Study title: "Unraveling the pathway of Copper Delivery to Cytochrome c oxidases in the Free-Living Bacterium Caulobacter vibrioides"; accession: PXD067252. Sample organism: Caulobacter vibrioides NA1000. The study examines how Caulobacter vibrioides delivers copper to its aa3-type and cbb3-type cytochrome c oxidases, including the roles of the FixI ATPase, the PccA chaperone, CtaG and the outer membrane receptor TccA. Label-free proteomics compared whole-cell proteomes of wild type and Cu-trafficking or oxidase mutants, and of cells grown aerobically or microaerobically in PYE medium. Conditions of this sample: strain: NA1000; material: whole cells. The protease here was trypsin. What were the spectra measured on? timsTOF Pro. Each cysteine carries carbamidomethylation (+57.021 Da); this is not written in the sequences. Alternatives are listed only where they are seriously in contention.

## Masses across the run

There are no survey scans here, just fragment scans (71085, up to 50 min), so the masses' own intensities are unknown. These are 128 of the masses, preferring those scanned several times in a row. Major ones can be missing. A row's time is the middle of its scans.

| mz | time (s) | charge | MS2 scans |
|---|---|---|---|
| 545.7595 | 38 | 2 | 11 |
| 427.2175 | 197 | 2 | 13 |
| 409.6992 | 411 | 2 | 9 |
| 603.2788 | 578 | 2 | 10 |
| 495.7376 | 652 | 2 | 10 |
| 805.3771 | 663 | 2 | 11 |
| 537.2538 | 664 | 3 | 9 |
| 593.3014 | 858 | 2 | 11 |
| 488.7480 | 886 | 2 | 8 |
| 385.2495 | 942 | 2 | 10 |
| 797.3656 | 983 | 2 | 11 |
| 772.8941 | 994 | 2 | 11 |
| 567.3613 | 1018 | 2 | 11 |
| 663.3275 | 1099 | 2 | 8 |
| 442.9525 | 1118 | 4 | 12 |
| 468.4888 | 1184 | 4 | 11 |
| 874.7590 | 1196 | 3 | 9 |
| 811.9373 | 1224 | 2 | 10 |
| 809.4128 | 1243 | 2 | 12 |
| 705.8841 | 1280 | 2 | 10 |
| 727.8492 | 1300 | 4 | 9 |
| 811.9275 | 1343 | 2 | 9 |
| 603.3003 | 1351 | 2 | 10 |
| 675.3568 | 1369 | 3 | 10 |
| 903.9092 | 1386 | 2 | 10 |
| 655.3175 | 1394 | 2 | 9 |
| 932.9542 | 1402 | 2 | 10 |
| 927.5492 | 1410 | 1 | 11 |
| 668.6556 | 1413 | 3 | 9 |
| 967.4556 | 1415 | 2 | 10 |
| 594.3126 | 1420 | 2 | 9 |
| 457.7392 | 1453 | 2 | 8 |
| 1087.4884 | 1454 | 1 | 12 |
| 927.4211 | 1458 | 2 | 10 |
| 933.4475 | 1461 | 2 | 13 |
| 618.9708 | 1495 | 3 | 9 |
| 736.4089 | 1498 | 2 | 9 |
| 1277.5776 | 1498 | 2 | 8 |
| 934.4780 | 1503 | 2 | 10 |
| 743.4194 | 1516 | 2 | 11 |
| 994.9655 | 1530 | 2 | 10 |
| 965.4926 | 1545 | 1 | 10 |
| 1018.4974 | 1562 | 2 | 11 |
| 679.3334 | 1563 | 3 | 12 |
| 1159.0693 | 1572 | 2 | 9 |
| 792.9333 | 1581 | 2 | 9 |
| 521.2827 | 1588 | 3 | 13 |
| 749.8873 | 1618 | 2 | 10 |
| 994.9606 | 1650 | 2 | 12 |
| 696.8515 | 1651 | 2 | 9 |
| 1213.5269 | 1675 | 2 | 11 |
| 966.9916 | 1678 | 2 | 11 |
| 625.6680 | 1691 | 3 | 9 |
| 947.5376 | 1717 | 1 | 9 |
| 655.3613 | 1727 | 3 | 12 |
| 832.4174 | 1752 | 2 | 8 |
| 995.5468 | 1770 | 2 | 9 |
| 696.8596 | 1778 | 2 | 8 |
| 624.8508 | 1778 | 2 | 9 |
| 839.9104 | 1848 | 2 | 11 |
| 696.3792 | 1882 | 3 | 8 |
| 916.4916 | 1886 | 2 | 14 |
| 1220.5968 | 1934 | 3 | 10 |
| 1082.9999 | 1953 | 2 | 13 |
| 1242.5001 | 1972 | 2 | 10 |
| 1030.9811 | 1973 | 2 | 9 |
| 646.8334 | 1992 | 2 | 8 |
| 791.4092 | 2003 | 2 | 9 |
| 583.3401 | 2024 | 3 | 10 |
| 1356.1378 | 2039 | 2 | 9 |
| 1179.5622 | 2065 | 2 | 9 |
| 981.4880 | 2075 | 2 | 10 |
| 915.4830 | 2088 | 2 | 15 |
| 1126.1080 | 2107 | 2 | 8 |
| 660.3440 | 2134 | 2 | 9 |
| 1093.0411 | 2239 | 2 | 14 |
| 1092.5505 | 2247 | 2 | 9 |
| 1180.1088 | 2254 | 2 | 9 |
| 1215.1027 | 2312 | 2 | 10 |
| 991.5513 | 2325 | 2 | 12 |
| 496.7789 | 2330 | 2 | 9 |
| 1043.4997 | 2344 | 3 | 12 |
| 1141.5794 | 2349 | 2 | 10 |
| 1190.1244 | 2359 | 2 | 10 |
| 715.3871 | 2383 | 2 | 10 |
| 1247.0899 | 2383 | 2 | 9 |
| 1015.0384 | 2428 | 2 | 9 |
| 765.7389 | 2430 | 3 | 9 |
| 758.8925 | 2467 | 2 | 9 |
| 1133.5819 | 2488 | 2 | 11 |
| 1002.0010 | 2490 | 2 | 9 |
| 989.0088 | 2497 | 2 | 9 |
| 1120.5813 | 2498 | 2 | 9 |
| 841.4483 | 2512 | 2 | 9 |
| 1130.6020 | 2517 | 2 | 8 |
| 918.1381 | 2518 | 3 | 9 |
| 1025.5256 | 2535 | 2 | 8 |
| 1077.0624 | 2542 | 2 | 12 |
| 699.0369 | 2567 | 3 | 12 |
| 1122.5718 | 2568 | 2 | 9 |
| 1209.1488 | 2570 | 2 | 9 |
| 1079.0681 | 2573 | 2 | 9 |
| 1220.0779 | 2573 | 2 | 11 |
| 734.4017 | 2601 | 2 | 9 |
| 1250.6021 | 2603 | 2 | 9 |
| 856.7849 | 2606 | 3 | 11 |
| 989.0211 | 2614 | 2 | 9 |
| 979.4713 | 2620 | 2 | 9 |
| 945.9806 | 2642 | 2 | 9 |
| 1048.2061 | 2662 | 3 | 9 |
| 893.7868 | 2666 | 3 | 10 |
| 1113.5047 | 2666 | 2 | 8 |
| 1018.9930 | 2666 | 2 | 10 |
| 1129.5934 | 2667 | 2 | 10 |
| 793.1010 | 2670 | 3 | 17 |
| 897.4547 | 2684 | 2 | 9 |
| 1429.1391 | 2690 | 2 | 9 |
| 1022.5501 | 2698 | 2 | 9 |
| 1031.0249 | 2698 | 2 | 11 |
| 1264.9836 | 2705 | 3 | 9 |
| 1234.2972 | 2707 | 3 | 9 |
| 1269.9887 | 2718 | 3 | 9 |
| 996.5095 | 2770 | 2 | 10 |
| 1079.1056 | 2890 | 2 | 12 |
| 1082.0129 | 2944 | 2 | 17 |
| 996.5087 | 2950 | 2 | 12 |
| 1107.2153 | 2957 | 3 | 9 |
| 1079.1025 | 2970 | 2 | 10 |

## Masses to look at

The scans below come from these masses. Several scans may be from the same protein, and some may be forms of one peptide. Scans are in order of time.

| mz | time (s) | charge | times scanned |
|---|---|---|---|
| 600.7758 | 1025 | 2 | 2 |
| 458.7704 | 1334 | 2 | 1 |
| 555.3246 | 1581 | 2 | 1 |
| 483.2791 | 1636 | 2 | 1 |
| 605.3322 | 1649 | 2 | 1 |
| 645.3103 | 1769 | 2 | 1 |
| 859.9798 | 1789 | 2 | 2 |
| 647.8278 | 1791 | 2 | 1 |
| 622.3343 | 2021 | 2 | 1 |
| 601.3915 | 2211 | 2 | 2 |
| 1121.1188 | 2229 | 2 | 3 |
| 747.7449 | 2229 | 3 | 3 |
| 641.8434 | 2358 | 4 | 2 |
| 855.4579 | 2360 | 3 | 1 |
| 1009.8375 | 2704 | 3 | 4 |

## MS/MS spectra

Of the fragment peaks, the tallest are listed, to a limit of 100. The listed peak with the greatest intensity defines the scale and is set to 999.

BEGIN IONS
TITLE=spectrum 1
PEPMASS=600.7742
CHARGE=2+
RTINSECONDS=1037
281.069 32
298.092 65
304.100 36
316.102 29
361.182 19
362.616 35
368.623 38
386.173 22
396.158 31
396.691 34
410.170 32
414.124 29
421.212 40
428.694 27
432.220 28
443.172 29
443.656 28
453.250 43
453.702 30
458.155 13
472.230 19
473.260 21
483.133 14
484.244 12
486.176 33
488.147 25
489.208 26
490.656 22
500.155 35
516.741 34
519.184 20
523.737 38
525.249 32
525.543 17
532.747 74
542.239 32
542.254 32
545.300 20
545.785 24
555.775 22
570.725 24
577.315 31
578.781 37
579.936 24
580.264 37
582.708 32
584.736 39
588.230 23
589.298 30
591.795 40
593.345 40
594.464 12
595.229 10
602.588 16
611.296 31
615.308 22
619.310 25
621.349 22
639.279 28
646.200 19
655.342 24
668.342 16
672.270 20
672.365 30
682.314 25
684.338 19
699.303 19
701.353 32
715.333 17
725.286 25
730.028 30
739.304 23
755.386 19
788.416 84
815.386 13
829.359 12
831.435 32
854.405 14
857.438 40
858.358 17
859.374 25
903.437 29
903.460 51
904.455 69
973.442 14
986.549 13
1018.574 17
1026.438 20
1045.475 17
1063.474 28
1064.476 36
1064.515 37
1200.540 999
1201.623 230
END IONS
Best candidate: HCN[Deamidated]SGVLAADR
Match probability: 90%
Other candidates: none close
Annotated peaks:
- precursor+, 1200.540
- y8+, 788.416
- b2+, 298.092
- y9+, 903.460
- y10-NH3++, 523.737
- y10+ iso1, 1064.476
- b4+, 500.155
- y10+, 1063.474
- y4+, 432.220
- y5+, 545.300
- b10+, 1026.438
- y3+, 361.182
- y10-H2O+, 1045.475
- b4-NH3+, 483.133

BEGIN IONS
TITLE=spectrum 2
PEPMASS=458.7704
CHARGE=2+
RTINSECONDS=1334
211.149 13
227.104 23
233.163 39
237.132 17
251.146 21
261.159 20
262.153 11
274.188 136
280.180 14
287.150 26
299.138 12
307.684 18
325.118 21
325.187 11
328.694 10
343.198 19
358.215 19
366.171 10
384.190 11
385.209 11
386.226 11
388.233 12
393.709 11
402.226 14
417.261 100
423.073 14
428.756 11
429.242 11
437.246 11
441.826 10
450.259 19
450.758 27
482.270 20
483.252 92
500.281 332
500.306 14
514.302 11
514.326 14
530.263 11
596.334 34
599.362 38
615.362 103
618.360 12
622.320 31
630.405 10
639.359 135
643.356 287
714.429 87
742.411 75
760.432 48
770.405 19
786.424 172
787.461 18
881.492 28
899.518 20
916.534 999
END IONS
Best candidate: LFRPEVR
Match probability: 98%
Other candidates: none close
Annotated peaks:
- precursor+, 916.534
- y4+, 500.281
- b5+, 643.356
- y6-NH3+, 786.424
- y2+, 274.188
- y5-NH3+, 639.359
- a5+, 615.362
- b3+, 417.261
- y4-NH3+, 483.252
- a6+, 714.429
- b6+, 742.411
- a2+, 233.163
- internal-PE, 227.104
- y4-H2O+, 482.270
- b2+, 261.159
- precursor-NH3++, 450.259
- y6++, 402.226
- y6-NH3++, 393.709
- y5++, 328.694

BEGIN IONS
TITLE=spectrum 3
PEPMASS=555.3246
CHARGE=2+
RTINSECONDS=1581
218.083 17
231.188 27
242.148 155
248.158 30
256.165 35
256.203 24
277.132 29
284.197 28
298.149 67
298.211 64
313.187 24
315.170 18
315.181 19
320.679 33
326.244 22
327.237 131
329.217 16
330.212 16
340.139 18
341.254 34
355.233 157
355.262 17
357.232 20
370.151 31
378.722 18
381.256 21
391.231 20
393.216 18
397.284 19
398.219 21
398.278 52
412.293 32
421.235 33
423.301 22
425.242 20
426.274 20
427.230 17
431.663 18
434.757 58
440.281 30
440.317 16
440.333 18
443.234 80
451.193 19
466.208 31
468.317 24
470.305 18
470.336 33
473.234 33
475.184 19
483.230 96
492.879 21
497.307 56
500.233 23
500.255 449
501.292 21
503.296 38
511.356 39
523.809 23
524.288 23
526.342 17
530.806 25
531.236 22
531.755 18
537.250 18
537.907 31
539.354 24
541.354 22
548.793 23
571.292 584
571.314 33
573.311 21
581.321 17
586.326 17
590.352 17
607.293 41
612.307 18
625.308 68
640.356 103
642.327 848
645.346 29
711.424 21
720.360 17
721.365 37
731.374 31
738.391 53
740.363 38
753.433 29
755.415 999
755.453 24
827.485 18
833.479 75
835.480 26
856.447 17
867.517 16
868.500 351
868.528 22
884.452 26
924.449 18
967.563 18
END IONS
Best candidate: AAVILAAGQGT[Dehydrated]R
Match probability: 85%
Other candidates: none close
Annotated peaks:
- y8+, 755.415
- y7+, 642.327
- y6+, 571.292
- y5+, 500.255
- y9+, 868.500
- b4+, 355.233
- b3+, 242.148
- a4+, 327.237
- y5-NH3+, 483.230
- y4+, 443.234
- y7-NH3+, 625.308
- y3-NH3+, 298.149
- internal-ILA, 298.211
- y9++, 434.757
- y8-NH3+, 738.391
- a6+, 511.356
- internal-LAA, 256.165
- internal-AVI, 284.197
- internal-LAAG, 313.187
- b6+, 539.354
- b5+, 468.317
- internal-VIL, 326.244
- y10+, 967.563

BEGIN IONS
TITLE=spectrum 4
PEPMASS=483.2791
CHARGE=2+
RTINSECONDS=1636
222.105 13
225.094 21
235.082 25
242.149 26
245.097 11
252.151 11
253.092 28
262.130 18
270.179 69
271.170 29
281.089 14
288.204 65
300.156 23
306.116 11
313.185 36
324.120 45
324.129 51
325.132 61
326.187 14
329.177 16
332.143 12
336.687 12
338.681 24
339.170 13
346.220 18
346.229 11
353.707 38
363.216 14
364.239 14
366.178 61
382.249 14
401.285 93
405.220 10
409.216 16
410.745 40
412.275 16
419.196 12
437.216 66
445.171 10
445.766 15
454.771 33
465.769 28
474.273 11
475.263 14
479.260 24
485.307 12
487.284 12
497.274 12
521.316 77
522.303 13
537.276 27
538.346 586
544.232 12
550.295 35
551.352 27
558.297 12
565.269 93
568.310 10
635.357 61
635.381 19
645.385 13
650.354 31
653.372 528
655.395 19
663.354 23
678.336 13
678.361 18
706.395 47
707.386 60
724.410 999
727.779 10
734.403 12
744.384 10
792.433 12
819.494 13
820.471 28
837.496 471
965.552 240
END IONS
Best candidate: GALADHILR
Match probability: 99%
Other candidates: none close
Annotated peaks:
- y6+, 724.410
- y4+, 538.346
- y5+, 653.372
- y7+, 837.496
- precursor+, 965.552
- b6+, 565.269
- y3+, 401.285
- y4-NH3+, 521.316
- internal-LADH, 437.216
- y2+, 288.204
- y5-H2O+, 635.357
- internal-DHI, 366.178
- y6-NH3+, 707.386
- internal-ADH, 324.129
- y6-H2O+, 706.395
- y7-NH3++, 410.745
- y6-H2O++, 353.707
- b4+, 313.185
- y8++, 454.771
- internal-DH, 253.092
- y7-NH3+, 820.471
- a6+, 537.276
- b3+, 242.149
- internal-DHIL, 479.260
- internal-LAD, 300.156
- b7+, 678.361
- y8-H2O++, 445.766
- y7-H2O+, 819.494
- precursor-H2O++, 474.273

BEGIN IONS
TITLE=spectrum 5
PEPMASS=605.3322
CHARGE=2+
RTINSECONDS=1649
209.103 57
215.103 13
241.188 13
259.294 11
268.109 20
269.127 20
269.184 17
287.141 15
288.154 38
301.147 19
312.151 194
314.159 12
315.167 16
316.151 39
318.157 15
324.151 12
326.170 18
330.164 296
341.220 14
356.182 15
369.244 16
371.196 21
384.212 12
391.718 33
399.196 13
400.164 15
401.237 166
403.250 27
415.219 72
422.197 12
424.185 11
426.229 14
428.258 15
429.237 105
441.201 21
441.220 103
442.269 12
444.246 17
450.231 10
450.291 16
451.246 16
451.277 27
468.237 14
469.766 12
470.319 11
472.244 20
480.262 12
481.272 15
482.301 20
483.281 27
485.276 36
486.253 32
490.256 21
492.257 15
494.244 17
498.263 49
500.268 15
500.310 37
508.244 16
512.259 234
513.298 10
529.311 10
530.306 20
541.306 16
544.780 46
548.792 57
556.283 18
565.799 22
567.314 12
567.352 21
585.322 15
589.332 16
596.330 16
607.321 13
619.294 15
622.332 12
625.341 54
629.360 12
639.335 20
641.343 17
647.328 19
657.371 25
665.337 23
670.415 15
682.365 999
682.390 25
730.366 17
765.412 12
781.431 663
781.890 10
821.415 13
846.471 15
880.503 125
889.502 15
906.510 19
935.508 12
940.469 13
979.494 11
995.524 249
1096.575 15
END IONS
Best candidate: LTDVVGLAHER
Match probability: 99%
Other candidates: none close
Annotated peaks:
- y6+, 682.365
- y7+, 781.431
- b3+, 330.164
- y9+, 995.524
- y4+, 512.259
- b3-H2O+, 312.151
- a4+, 401.237
- y8+, 880.503
- b4+, 429.237
- y3+, 441.220
- internal-TDVV, 415.219
- internal-AH, 209.103
- y10++, 548.792
- y5+, 625.341
- y9++, 498.263
- internal-TDV, 316.151
- y6-NH3+, 665.337
- internal-DVVG, 371.196
- b9+, 906.510
- y4-H2O+, 494.244
- precursor-H2O++, 596.330
- y10+, 1096.575
- b6+, 585.322
- internal-VGLA, 341.220
- internal-DV, 215.103
- y5-H2O+, 607.321
- b6-H2O+, 567.314

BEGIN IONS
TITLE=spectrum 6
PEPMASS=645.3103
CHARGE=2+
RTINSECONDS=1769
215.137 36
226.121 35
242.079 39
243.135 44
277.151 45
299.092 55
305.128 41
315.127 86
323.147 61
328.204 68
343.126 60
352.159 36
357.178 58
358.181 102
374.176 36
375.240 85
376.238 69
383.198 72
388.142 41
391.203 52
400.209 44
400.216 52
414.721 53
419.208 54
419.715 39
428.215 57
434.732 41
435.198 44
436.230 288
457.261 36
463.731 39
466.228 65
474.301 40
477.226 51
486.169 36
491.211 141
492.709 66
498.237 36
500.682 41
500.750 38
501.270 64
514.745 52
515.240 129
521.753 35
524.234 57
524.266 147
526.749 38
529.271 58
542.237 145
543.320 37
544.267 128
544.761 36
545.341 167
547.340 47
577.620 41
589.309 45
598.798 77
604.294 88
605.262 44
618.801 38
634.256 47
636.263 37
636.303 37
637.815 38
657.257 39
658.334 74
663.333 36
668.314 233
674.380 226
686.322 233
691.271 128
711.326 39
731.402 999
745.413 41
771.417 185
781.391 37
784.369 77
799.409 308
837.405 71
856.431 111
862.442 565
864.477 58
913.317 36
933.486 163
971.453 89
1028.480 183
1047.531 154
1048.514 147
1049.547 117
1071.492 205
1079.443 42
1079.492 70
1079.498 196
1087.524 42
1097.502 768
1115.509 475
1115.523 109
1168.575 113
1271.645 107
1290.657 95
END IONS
Best candidate: ANHLSYLGDGSVG
Match probability: 99%
Other candidates: none close
Annotated peaks:
- b11-H2O+, 1097.502
- b11+, 1115.509
- b7+, 799.409
- b4+, 436.230
- b6-H2O+, 668.314
- b6+, 686.322
- a7+, 771.417
- b10+, 1028.480
- y6+, 491.211
- b8+, 856.431
- b9+, 971.453
- y7+, 604.294
- a6+, 658.334
- b3+, 323.147
- b4-NH3+, 419.208
- b7-H2O++, 391.203
- b10++, 514.745
- b9-H2O++, 477.226
- b7++, 400.209
- a11+, 1087.524
- b8-H2O++, 419.715
- precursor-H2O++, 636.303
- b7-H2O+, 781.391

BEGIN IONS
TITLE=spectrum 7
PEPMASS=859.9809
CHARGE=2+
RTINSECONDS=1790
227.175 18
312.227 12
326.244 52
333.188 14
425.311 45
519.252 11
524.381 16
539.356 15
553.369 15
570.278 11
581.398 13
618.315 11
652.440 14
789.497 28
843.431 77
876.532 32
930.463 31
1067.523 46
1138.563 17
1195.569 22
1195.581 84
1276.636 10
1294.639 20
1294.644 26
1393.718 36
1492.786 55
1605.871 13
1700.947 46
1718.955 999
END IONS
Best candidate: IIVVVGAHSPQVGESAR
Match probability: 99%
Other candidates: none close
Annotated peaks:
- precursor+, 1718.955
- y12+, 1195.581
- y8+, 843.431
- y15+, 1492.786
- b3+, 326.244
- y10+, 1067.523
- b4+, 425.311
- y14+, 1393.718
- b9+, 876.532
- y9+, 930.463
- b8+, 789.497
- y13+, 1294.644
- b2+, 227.175
- y11+, 1138.563
- b5+, 524.381
- y3+, 333.188
- b7+, 652.440
- y16+, 1605.871
- b6+, 581.398
- internal-IVV, 312.227
- y5+, 519.252
- y6+, 618.315
- y13-H2O+, 1276.636

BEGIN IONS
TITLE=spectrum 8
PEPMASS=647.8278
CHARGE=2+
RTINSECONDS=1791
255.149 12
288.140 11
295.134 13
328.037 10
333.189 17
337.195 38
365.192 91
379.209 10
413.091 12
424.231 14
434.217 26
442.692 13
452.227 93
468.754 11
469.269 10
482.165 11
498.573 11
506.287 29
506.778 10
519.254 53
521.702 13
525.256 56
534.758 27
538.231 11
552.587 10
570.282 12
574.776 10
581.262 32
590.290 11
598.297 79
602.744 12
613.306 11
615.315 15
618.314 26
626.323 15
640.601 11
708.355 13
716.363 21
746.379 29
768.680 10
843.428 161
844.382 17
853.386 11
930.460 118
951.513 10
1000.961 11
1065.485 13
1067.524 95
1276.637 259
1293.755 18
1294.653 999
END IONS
Relative to scan 7, the neutral mass is about 424.31 Da lighter. The peaks in common include that scan's y3+, y5+, y6+, y8+, y9+ and y10+. Moved by the same mass: scan 7's b8+ to 365.192 (b4+ here), b9+ to 452.227 (b5+ here).
Best candidate: VGAHSPQVGESAR
Match probability: 99%
Other candidates: none close
Annotated peaks:
- precursor+, 1294.653
- y8+, 843.428
- y9+, 930.460
- y10+, 1067.524
- b5+, 452.227
- b4+, 365.192
- y12++, 598.297
- b11++, 525.256
- y5+, 519.254
- y7+, 746.379
- y6+, 618.314
- b5-H2O+, 434.217
- y3+, 333.189
- a5+, 424.231

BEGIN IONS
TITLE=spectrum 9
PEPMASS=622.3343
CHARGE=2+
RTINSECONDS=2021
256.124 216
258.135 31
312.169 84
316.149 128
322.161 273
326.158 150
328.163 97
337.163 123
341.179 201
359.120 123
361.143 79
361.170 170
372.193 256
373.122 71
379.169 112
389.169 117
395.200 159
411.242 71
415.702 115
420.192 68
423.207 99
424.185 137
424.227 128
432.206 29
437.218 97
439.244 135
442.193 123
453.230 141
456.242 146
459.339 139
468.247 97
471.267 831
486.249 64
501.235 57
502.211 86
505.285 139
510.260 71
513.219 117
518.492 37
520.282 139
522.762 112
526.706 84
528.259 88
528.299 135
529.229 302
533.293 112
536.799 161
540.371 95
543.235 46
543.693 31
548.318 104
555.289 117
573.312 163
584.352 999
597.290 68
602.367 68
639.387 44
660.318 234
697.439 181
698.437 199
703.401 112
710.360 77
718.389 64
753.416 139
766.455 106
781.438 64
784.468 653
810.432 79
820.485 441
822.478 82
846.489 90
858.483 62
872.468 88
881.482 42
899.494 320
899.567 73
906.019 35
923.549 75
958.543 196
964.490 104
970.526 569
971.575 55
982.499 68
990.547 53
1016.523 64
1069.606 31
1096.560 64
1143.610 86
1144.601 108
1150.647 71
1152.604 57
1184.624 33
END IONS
Best candidate: SSVADSLIVAS[Dehydrated]GR
Match probability: 85%
Other candidates: none close
Annotated peaks:
- y6+, 584.352
- y5+, 471.267
- y8+, 784.468
- y10+, 970.526
- y9+, 899.494
- b6-H2O+, 529.229
- y4+, 372.193
- b7+, 660.318
- b3-H2O+, 256.124
- y7+, 697.439
- internal-DSL, 316.149
- b5-H2O+, 442.193
- y8-H2O+, 766.455
- b9+, 872.468
- y9-H2O+, 881.482
- y11+, 1069.606

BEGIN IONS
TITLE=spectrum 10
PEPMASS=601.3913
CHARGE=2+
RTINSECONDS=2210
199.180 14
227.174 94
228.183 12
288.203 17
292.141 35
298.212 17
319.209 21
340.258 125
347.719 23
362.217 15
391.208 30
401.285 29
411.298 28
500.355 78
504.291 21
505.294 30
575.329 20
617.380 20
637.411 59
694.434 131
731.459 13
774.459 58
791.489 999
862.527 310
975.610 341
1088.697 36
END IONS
Best candidate: LILAPGHVLLR
Match probability: 99%
Other candidates: none close
Annotated peaks:
- y7+, 791.489
- y9+, 975.610
- y8+, 862.527
- y6+, 694.434
- b3+, 340.258
- b2+, 227.174
- y4+, 500.355
- y5+, 637.411
- y7-NH3+, 774.459
- y10+, 1088.697
- internal-PGH, 292.141
- internal-PGHV, 391.208
- y3+, 401.285
- b4+, 411.298
- y6++, 347.719
- y5++, 319.209
- internal-PGHVL, 504.291
- internal-PGHVLL, 617.380
- internal-ILA, 298.212
- y2+, 288.203
- a2+, 199.180

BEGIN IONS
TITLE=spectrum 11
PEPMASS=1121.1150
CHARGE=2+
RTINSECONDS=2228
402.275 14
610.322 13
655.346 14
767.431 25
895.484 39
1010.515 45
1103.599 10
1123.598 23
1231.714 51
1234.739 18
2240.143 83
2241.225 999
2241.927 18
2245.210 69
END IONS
Best candidate: LGPDATVIQDPPLGTGHAVLAAK
Match probability: 60%
Other candidates: none close
Annotated peaks:
- precursor+, 2241.225
- y13+, 1231.714
- b10+, 1010.515
- b9+, 895.484
- b8+, 767.431
- y4+, 402.275

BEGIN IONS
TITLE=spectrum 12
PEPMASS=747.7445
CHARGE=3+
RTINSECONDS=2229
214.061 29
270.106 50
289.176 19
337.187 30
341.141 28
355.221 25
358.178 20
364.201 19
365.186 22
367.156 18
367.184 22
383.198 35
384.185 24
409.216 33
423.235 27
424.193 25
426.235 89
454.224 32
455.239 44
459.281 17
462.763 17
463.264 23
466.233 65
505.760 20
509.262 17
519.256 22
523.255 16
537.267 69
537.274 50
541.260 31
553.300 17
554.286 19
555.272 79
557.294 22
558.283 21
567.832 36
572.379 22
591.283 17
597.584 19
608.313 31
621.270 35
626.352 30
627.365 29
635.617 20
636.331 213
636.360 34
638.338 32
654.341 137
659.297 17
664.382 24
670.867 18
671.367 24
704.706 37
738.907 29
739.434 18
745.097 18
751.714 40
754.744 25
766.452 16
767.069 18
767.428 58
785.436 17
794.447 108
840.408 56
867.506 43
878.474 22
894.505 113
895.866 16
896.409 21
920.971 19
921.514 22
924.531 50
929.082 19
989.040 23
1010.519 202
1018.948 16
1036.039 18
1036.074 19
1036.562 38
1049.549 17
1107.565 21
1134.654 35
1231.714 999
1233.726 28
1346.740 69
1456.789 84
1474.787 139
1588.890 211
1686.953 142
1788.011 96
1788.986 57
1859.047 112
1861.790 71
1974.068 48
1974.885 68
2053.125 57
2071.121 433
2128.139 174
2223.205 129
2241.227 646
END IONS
Best candidate: LGPDATVIQDPPLGTGHAVLAAK
Match probability: 99%
Other candidates: none close
Annotated peaks:
- y13+, 1231.714
- precursor+, 2241.227
- y21+, 2071.121
- b7-H2O+, 636.331
- b10+, 1010.519
- y22+, 2128.139
- y17+, 1686.953
- y15+, 1474.787
- b7+, 654.341
- y18++, 894.505
- y19+, 1859.047
- y16++, 794.447
- y18+, 1788.011
- a5+, 426.235
- y15-H2O+, 1456.789
- b6+, 555.272
- y14+, 1346.740
- b6-H2O+, 537.267
- b8+, 767.428
- y21-H2O+, 2053.125
- y10+, 924.531
- internal-GPD, 270.106
- y20+, 1974.068
- y9+, 867.506
- y12++, 567.832
- b4+, 383.198
- y12+, 1134.654
- b5+, 454.224
- a7+, 626.352
- y7++, 355.221
- b9-NH3+, 878.474
- y19-NH3++, 921.514
- b4-H2O+, 365.186
- y6+, 572.379
- b11+, 1107.565
- y21++, 1036.074
- a8+, 739.434
- y10++, 462.763
- y16-H2O++, 785.436
- y8+, 766.452

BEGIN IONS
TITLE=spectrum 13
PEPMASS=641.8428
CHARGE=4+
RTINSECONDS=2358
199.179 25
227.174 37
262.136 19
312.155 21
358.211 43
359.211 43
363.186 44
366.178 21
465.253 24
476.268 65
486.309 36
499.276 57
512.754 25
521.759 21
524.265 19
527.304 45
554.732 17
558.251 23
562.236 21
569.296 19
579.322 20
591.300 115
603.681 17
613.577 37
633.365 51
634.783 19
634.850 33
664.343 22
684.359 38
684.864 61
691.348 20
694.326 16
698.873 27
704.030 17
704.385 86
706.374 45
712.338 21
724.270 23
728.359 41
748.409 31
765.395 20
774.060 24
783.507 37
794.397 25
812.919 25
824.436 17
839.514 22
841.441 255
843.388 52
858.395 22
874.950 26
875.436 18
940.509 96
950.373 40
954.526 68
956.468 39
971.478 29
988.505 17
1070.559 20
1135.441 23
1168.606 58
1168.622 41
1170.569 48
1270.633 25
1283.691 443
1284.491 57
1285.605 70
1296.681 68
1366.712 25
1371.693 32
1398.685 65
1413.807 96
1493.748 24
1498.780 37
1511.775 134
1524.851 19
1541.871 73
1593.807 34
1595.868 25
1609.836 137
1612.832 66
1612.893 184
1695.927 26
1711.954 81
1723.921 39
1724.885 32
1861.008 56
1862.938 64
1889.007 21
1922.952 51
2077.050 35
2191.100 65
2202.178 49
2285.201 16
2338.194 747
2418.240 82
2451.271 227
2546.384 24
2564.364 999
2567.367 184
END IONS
Best candidate: LILDRLDDDKAQDIVHIDLTDK
Match probability: 99%
Other candidates: none close
Annotated peaks:
- precursor+, 2564.364
- y20+, 2338.194
- y7+, 841.441
- y21+, 2451.271
- b13+, 1511.775
- y5+, 591.300
- y8+, 940.509
- y6+, 704.385
- b21+, 2418.240
- b8+, 954.526
- y11+, 1296.681
- y4+, 476.268
- y12++ iso1, 684.864
- y13+++, 499.276
- b16+, 1861.008
- b19+, 2202.178
- y9++, 527.304
- y3+, 363.186
- y10+, 1168.622
- b15+, 1723.921
- y12++, 684.359
- y21++++, 613.577
- b2+, 227.174
- y14-NH3+, 1593.807
- b11++, 634.850
- y13++, 748.409
- b12++, 698.873
- a15+, 1695.927
- a2+, 199.179
- b14++, 812.919
- b13-H2O+, 1493.748
- b7+, 839.514
- internal-HID, 366.178
- y2+, 262.136
- y18+++, 704.030
- b20-H2O+, 2285.201

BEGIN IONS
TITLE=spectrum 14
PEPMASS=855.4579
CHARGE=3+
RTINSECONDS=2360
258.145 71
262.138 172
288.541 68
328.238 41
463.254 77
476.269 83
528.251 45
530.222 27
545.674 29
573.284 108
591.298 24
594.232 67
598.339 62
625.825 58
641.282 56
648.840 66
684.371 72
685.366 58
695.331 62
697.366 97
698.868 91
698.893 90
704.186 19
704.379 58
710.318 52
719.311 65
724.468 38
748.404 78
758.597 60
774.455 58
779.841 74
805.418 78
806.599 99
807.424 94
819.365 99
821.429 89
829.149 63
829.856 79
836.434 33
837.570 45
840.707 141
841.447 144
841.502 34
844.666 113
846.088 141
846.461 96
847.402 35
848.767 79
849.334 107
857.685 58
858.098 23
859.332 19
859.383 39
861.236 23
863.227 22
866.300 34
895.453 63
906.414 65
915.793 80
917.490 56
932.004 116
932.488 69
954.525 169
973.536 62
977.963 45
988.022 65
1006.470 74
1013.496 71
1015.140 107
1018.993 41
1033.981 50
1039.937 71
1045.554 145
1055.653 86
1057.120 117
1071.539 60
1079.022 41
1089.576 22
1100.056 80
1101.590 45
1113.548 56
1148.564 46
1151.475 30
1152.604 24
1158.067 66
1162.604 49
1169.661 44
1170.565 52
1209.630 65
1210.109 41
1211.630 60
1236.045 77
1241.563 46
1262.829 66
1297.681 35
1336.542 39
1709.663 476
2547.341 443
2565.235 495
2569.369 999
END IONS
The same neutral mass as scan 13, at another charge and at about the same time. The peaks in common include scan 13's b12++, y2+, y4+, y5+, y6+, y7+, y12++ and y13++.
Best candidate: LILDRLDDDKAQDIVHIDLTDK
Match probability: 90%
Other candidates: none close
Annotated peaks:
- y2+, 262.138
- b8+, 954.525
- y7+, 841.447
- y5-H2O+, 573.284
- b12++, 698.868
- y4+, 476.269
- y13++, 748.404
- y12++, 684.371
- y11++, 648.840
- b21++, 1209.630
- y6+, 704.379
- b19++, 1101.590
- b6+, 724.468
- y5+, 591.298

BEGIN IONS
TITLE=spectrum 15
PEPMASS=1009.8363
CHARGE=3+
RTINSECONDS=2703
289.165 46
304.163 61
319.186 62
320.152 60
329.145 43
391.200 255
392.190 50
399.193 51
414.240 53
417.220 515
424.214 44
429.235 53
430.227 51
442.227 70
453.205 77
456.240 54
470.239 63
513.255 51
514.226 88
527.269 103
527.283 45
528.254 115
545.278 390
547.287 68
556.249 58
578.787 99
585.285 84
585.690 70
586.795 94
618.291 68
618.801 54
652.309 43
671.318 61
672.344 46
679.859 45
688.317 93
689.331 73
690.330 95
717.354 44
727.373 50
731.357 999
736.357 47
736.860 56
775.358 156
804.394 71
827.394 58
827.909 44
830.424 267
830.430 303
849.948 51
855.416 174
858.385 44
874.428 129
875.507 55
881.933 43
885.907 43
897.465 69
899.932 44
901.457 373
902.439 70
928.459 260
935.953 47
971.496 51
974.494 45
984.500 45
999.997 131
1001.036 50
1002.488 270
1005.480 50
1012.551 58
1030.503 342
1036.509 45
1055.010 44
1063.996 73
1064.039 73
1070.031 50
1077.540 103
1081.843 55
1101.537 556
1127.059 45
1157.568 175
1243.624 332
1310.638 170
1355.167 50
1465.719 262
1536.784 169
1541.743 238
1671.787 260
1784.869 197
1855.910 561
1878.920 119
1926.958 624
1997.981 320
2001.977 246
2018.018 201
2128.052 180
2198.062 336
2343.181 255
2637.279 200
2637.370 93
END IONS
Best candidate: TAFAPEASVQGVNAQAELAAAEAVWQQNR
Match probability: 99%
Other candidates: none close
Annotated peaks:
- y5+, 731.357
- b20+, 1926.958
- b19+, 1855.910
- y9+, 1101.537
- y3+, 417.220
- y4+, 545.278
- y7+, 901.457
- y8+, 1030.503
- b23+, 2198.062
- y11+, 1243.624
- b21+, 1997.981
- b10+, 1002.488
- y6+, 830.424
- b17+, 1671.787
- b4+, 391.200
- y25+, 2637.279
- b18+, 1784.869
- y25-NH3++, 1310.638
- b8+, 775.358
- b9+, 874.428
- y4-NH3+, 528.254
- y20++, 1077.540
- y4-H2O+, 527.269
- y10++, 586.795
- b7+, 688.317
- internal-QAEL, 442.227
- b5-H2O+, 470.239
- y2+, 289.165
- y21++, 1127.059
- a10+, 974.494
- internal-QAE, 329.145

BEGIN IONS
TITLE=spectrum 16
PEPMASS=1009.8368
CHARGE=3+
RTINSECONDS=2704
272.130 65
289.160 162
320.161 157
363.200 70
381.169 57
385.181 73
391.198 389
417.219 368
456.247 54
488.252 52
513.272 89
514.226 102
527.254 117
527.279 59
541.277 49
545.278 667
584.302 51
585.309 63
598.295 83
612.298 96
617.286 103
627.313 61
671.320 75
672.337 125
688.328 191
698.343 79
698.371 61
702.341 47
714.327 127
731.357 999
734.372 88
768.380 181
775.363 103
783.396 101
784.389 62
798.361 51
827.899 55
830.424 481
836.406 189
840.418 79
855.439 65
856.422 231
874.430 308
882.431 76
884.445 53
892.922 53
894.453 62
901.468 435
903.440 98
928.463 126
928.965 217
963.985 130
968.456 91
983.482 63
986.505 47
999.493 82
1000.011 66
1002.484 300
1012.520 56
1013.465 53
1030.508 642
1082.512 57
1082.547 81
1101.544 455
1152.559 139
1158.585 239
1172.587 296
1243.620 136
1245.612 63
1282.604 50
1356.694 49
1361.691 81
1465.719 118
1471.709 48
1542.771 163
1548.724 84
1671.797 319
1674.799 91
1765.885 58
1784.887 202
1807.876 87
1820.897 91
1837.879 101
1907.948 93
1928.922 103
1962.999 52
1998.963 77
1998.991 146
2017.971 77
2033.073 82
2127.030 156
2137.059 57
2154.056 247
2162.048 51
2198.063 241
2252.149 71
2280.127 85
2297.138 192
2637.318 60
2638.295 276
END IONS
The same precursor as scan 15 and at about the same time. Shared peaks include scan 15's y4+, y5+, y6+, y7+, y8+, y9+, y11+ and y25+.
Best candidate: TAFAPEASVQGVNAQAELAAAEAVWQQNR
Match probability: 99%
Other candidates: none close
Annotated peaks:
- y5+, 731.357
- y4+, 545.278
- y8+, 1030.508
- y6+, 830.424
- y9+, 1101.544
- y7+, 901.468
- b4+, 391.198
- y3+, 417.219
- b17+, 1671.797
- b9+, 874.430
- b10+, 1002.484
- y10+, 1172.587
- y20+, 2154.056
- b23+, 2198.063
- b12+, 1158.585
- b9-H2O+, 856.422
- b18+, 1784.887
- b24+, 2297.138
- b7+, 688.328
- b16+, 1542.771
- y2+, 289.160
- b3+, 320.161
- b22+, 2127.030
- y11+, 1243.620
- y5-NH3+, 714.327
- b8+, 775.363
- b6+, 617.286
- b19-H2O+, 1837.879
- internal-PEASVQ, 612.298
- y13-H2O++, 734.372
- b24-NH3+, 2280.127
- internal-NAQA, 385.181
- a4+, 363.200
- y2-NH3+, 272.130
- y25+, 2637.318
- y20-NH3+, 2137.059
- y7-NH3+, 884.445
- y8-NH3+, 1013.465
- b5+, 488.252
- y12+, 1356.694
- b15+, 1471.709

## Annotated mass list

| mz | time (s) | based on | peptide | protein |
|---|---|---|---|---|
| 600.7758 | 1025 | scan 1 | HCN[Deamidated]SGVLAADR | glmU |
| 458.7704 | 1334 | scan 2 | LFRPEVR | rsfS |
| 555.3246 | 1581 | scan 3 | AAVILAAGQGT[Dehydrated]R | glmU |
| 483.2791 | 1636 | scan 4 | GALADHILR | rsfS |
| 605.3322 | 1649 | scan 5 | LTDVVGLAHER | glmU |
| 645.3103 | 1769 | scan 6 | ANHLSYLGDGSVG | glmU |
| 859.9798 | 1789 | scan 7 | IIVVVGAHSPQVGESAR | glmU |
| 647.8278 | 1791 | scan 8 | VGAHSPQVGESAR | glmU |
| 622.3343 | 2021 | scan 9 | SSVADSLIVAS[Dehydrated]GR | rsfS |
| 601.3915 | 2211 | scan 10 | LILAPGHVLLR | glmU |
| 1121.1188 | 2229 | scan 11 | LGPDATVIQDPPLGTGHAVLAAK (uncertain) | glmU, if the peptide is right |
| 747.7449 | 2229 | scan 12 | LGPDATVIQDPPLGTGHAVLAAK | glmU |
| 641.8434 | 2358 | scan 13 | LILDRLDDDKAQDIVHIDLTDK | rsfS |
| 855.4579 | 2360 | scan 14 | LILDRLDDDKAQDIVHIDLTDK | rsfS |
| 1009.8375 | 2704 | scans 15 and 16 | TAFAPEASVQGVNAQAELAAAEAVWQQNR | glmU |

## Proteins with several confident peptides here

- Scans 1, 3, 5, 6, 7, 8, 10, 12, 15 and 16: 9 peptides of Bifunctional protein GlmU (glmU, B8GYT1). These scans cover residues 13-24, 57-73, 76-98, 152-162, 178-188, 209-219, 225-253 and 354-366 of its 462 residues. Scan 11 may belong here too.
- Scans 2, 4, 9, 13 and 14: 4 peptides of Ribosomal silencing factor RsfS (rsfS, A0A0H3CCI2). These scans cover residues 37-71, 77-85 and 117-123 of its 143 residues.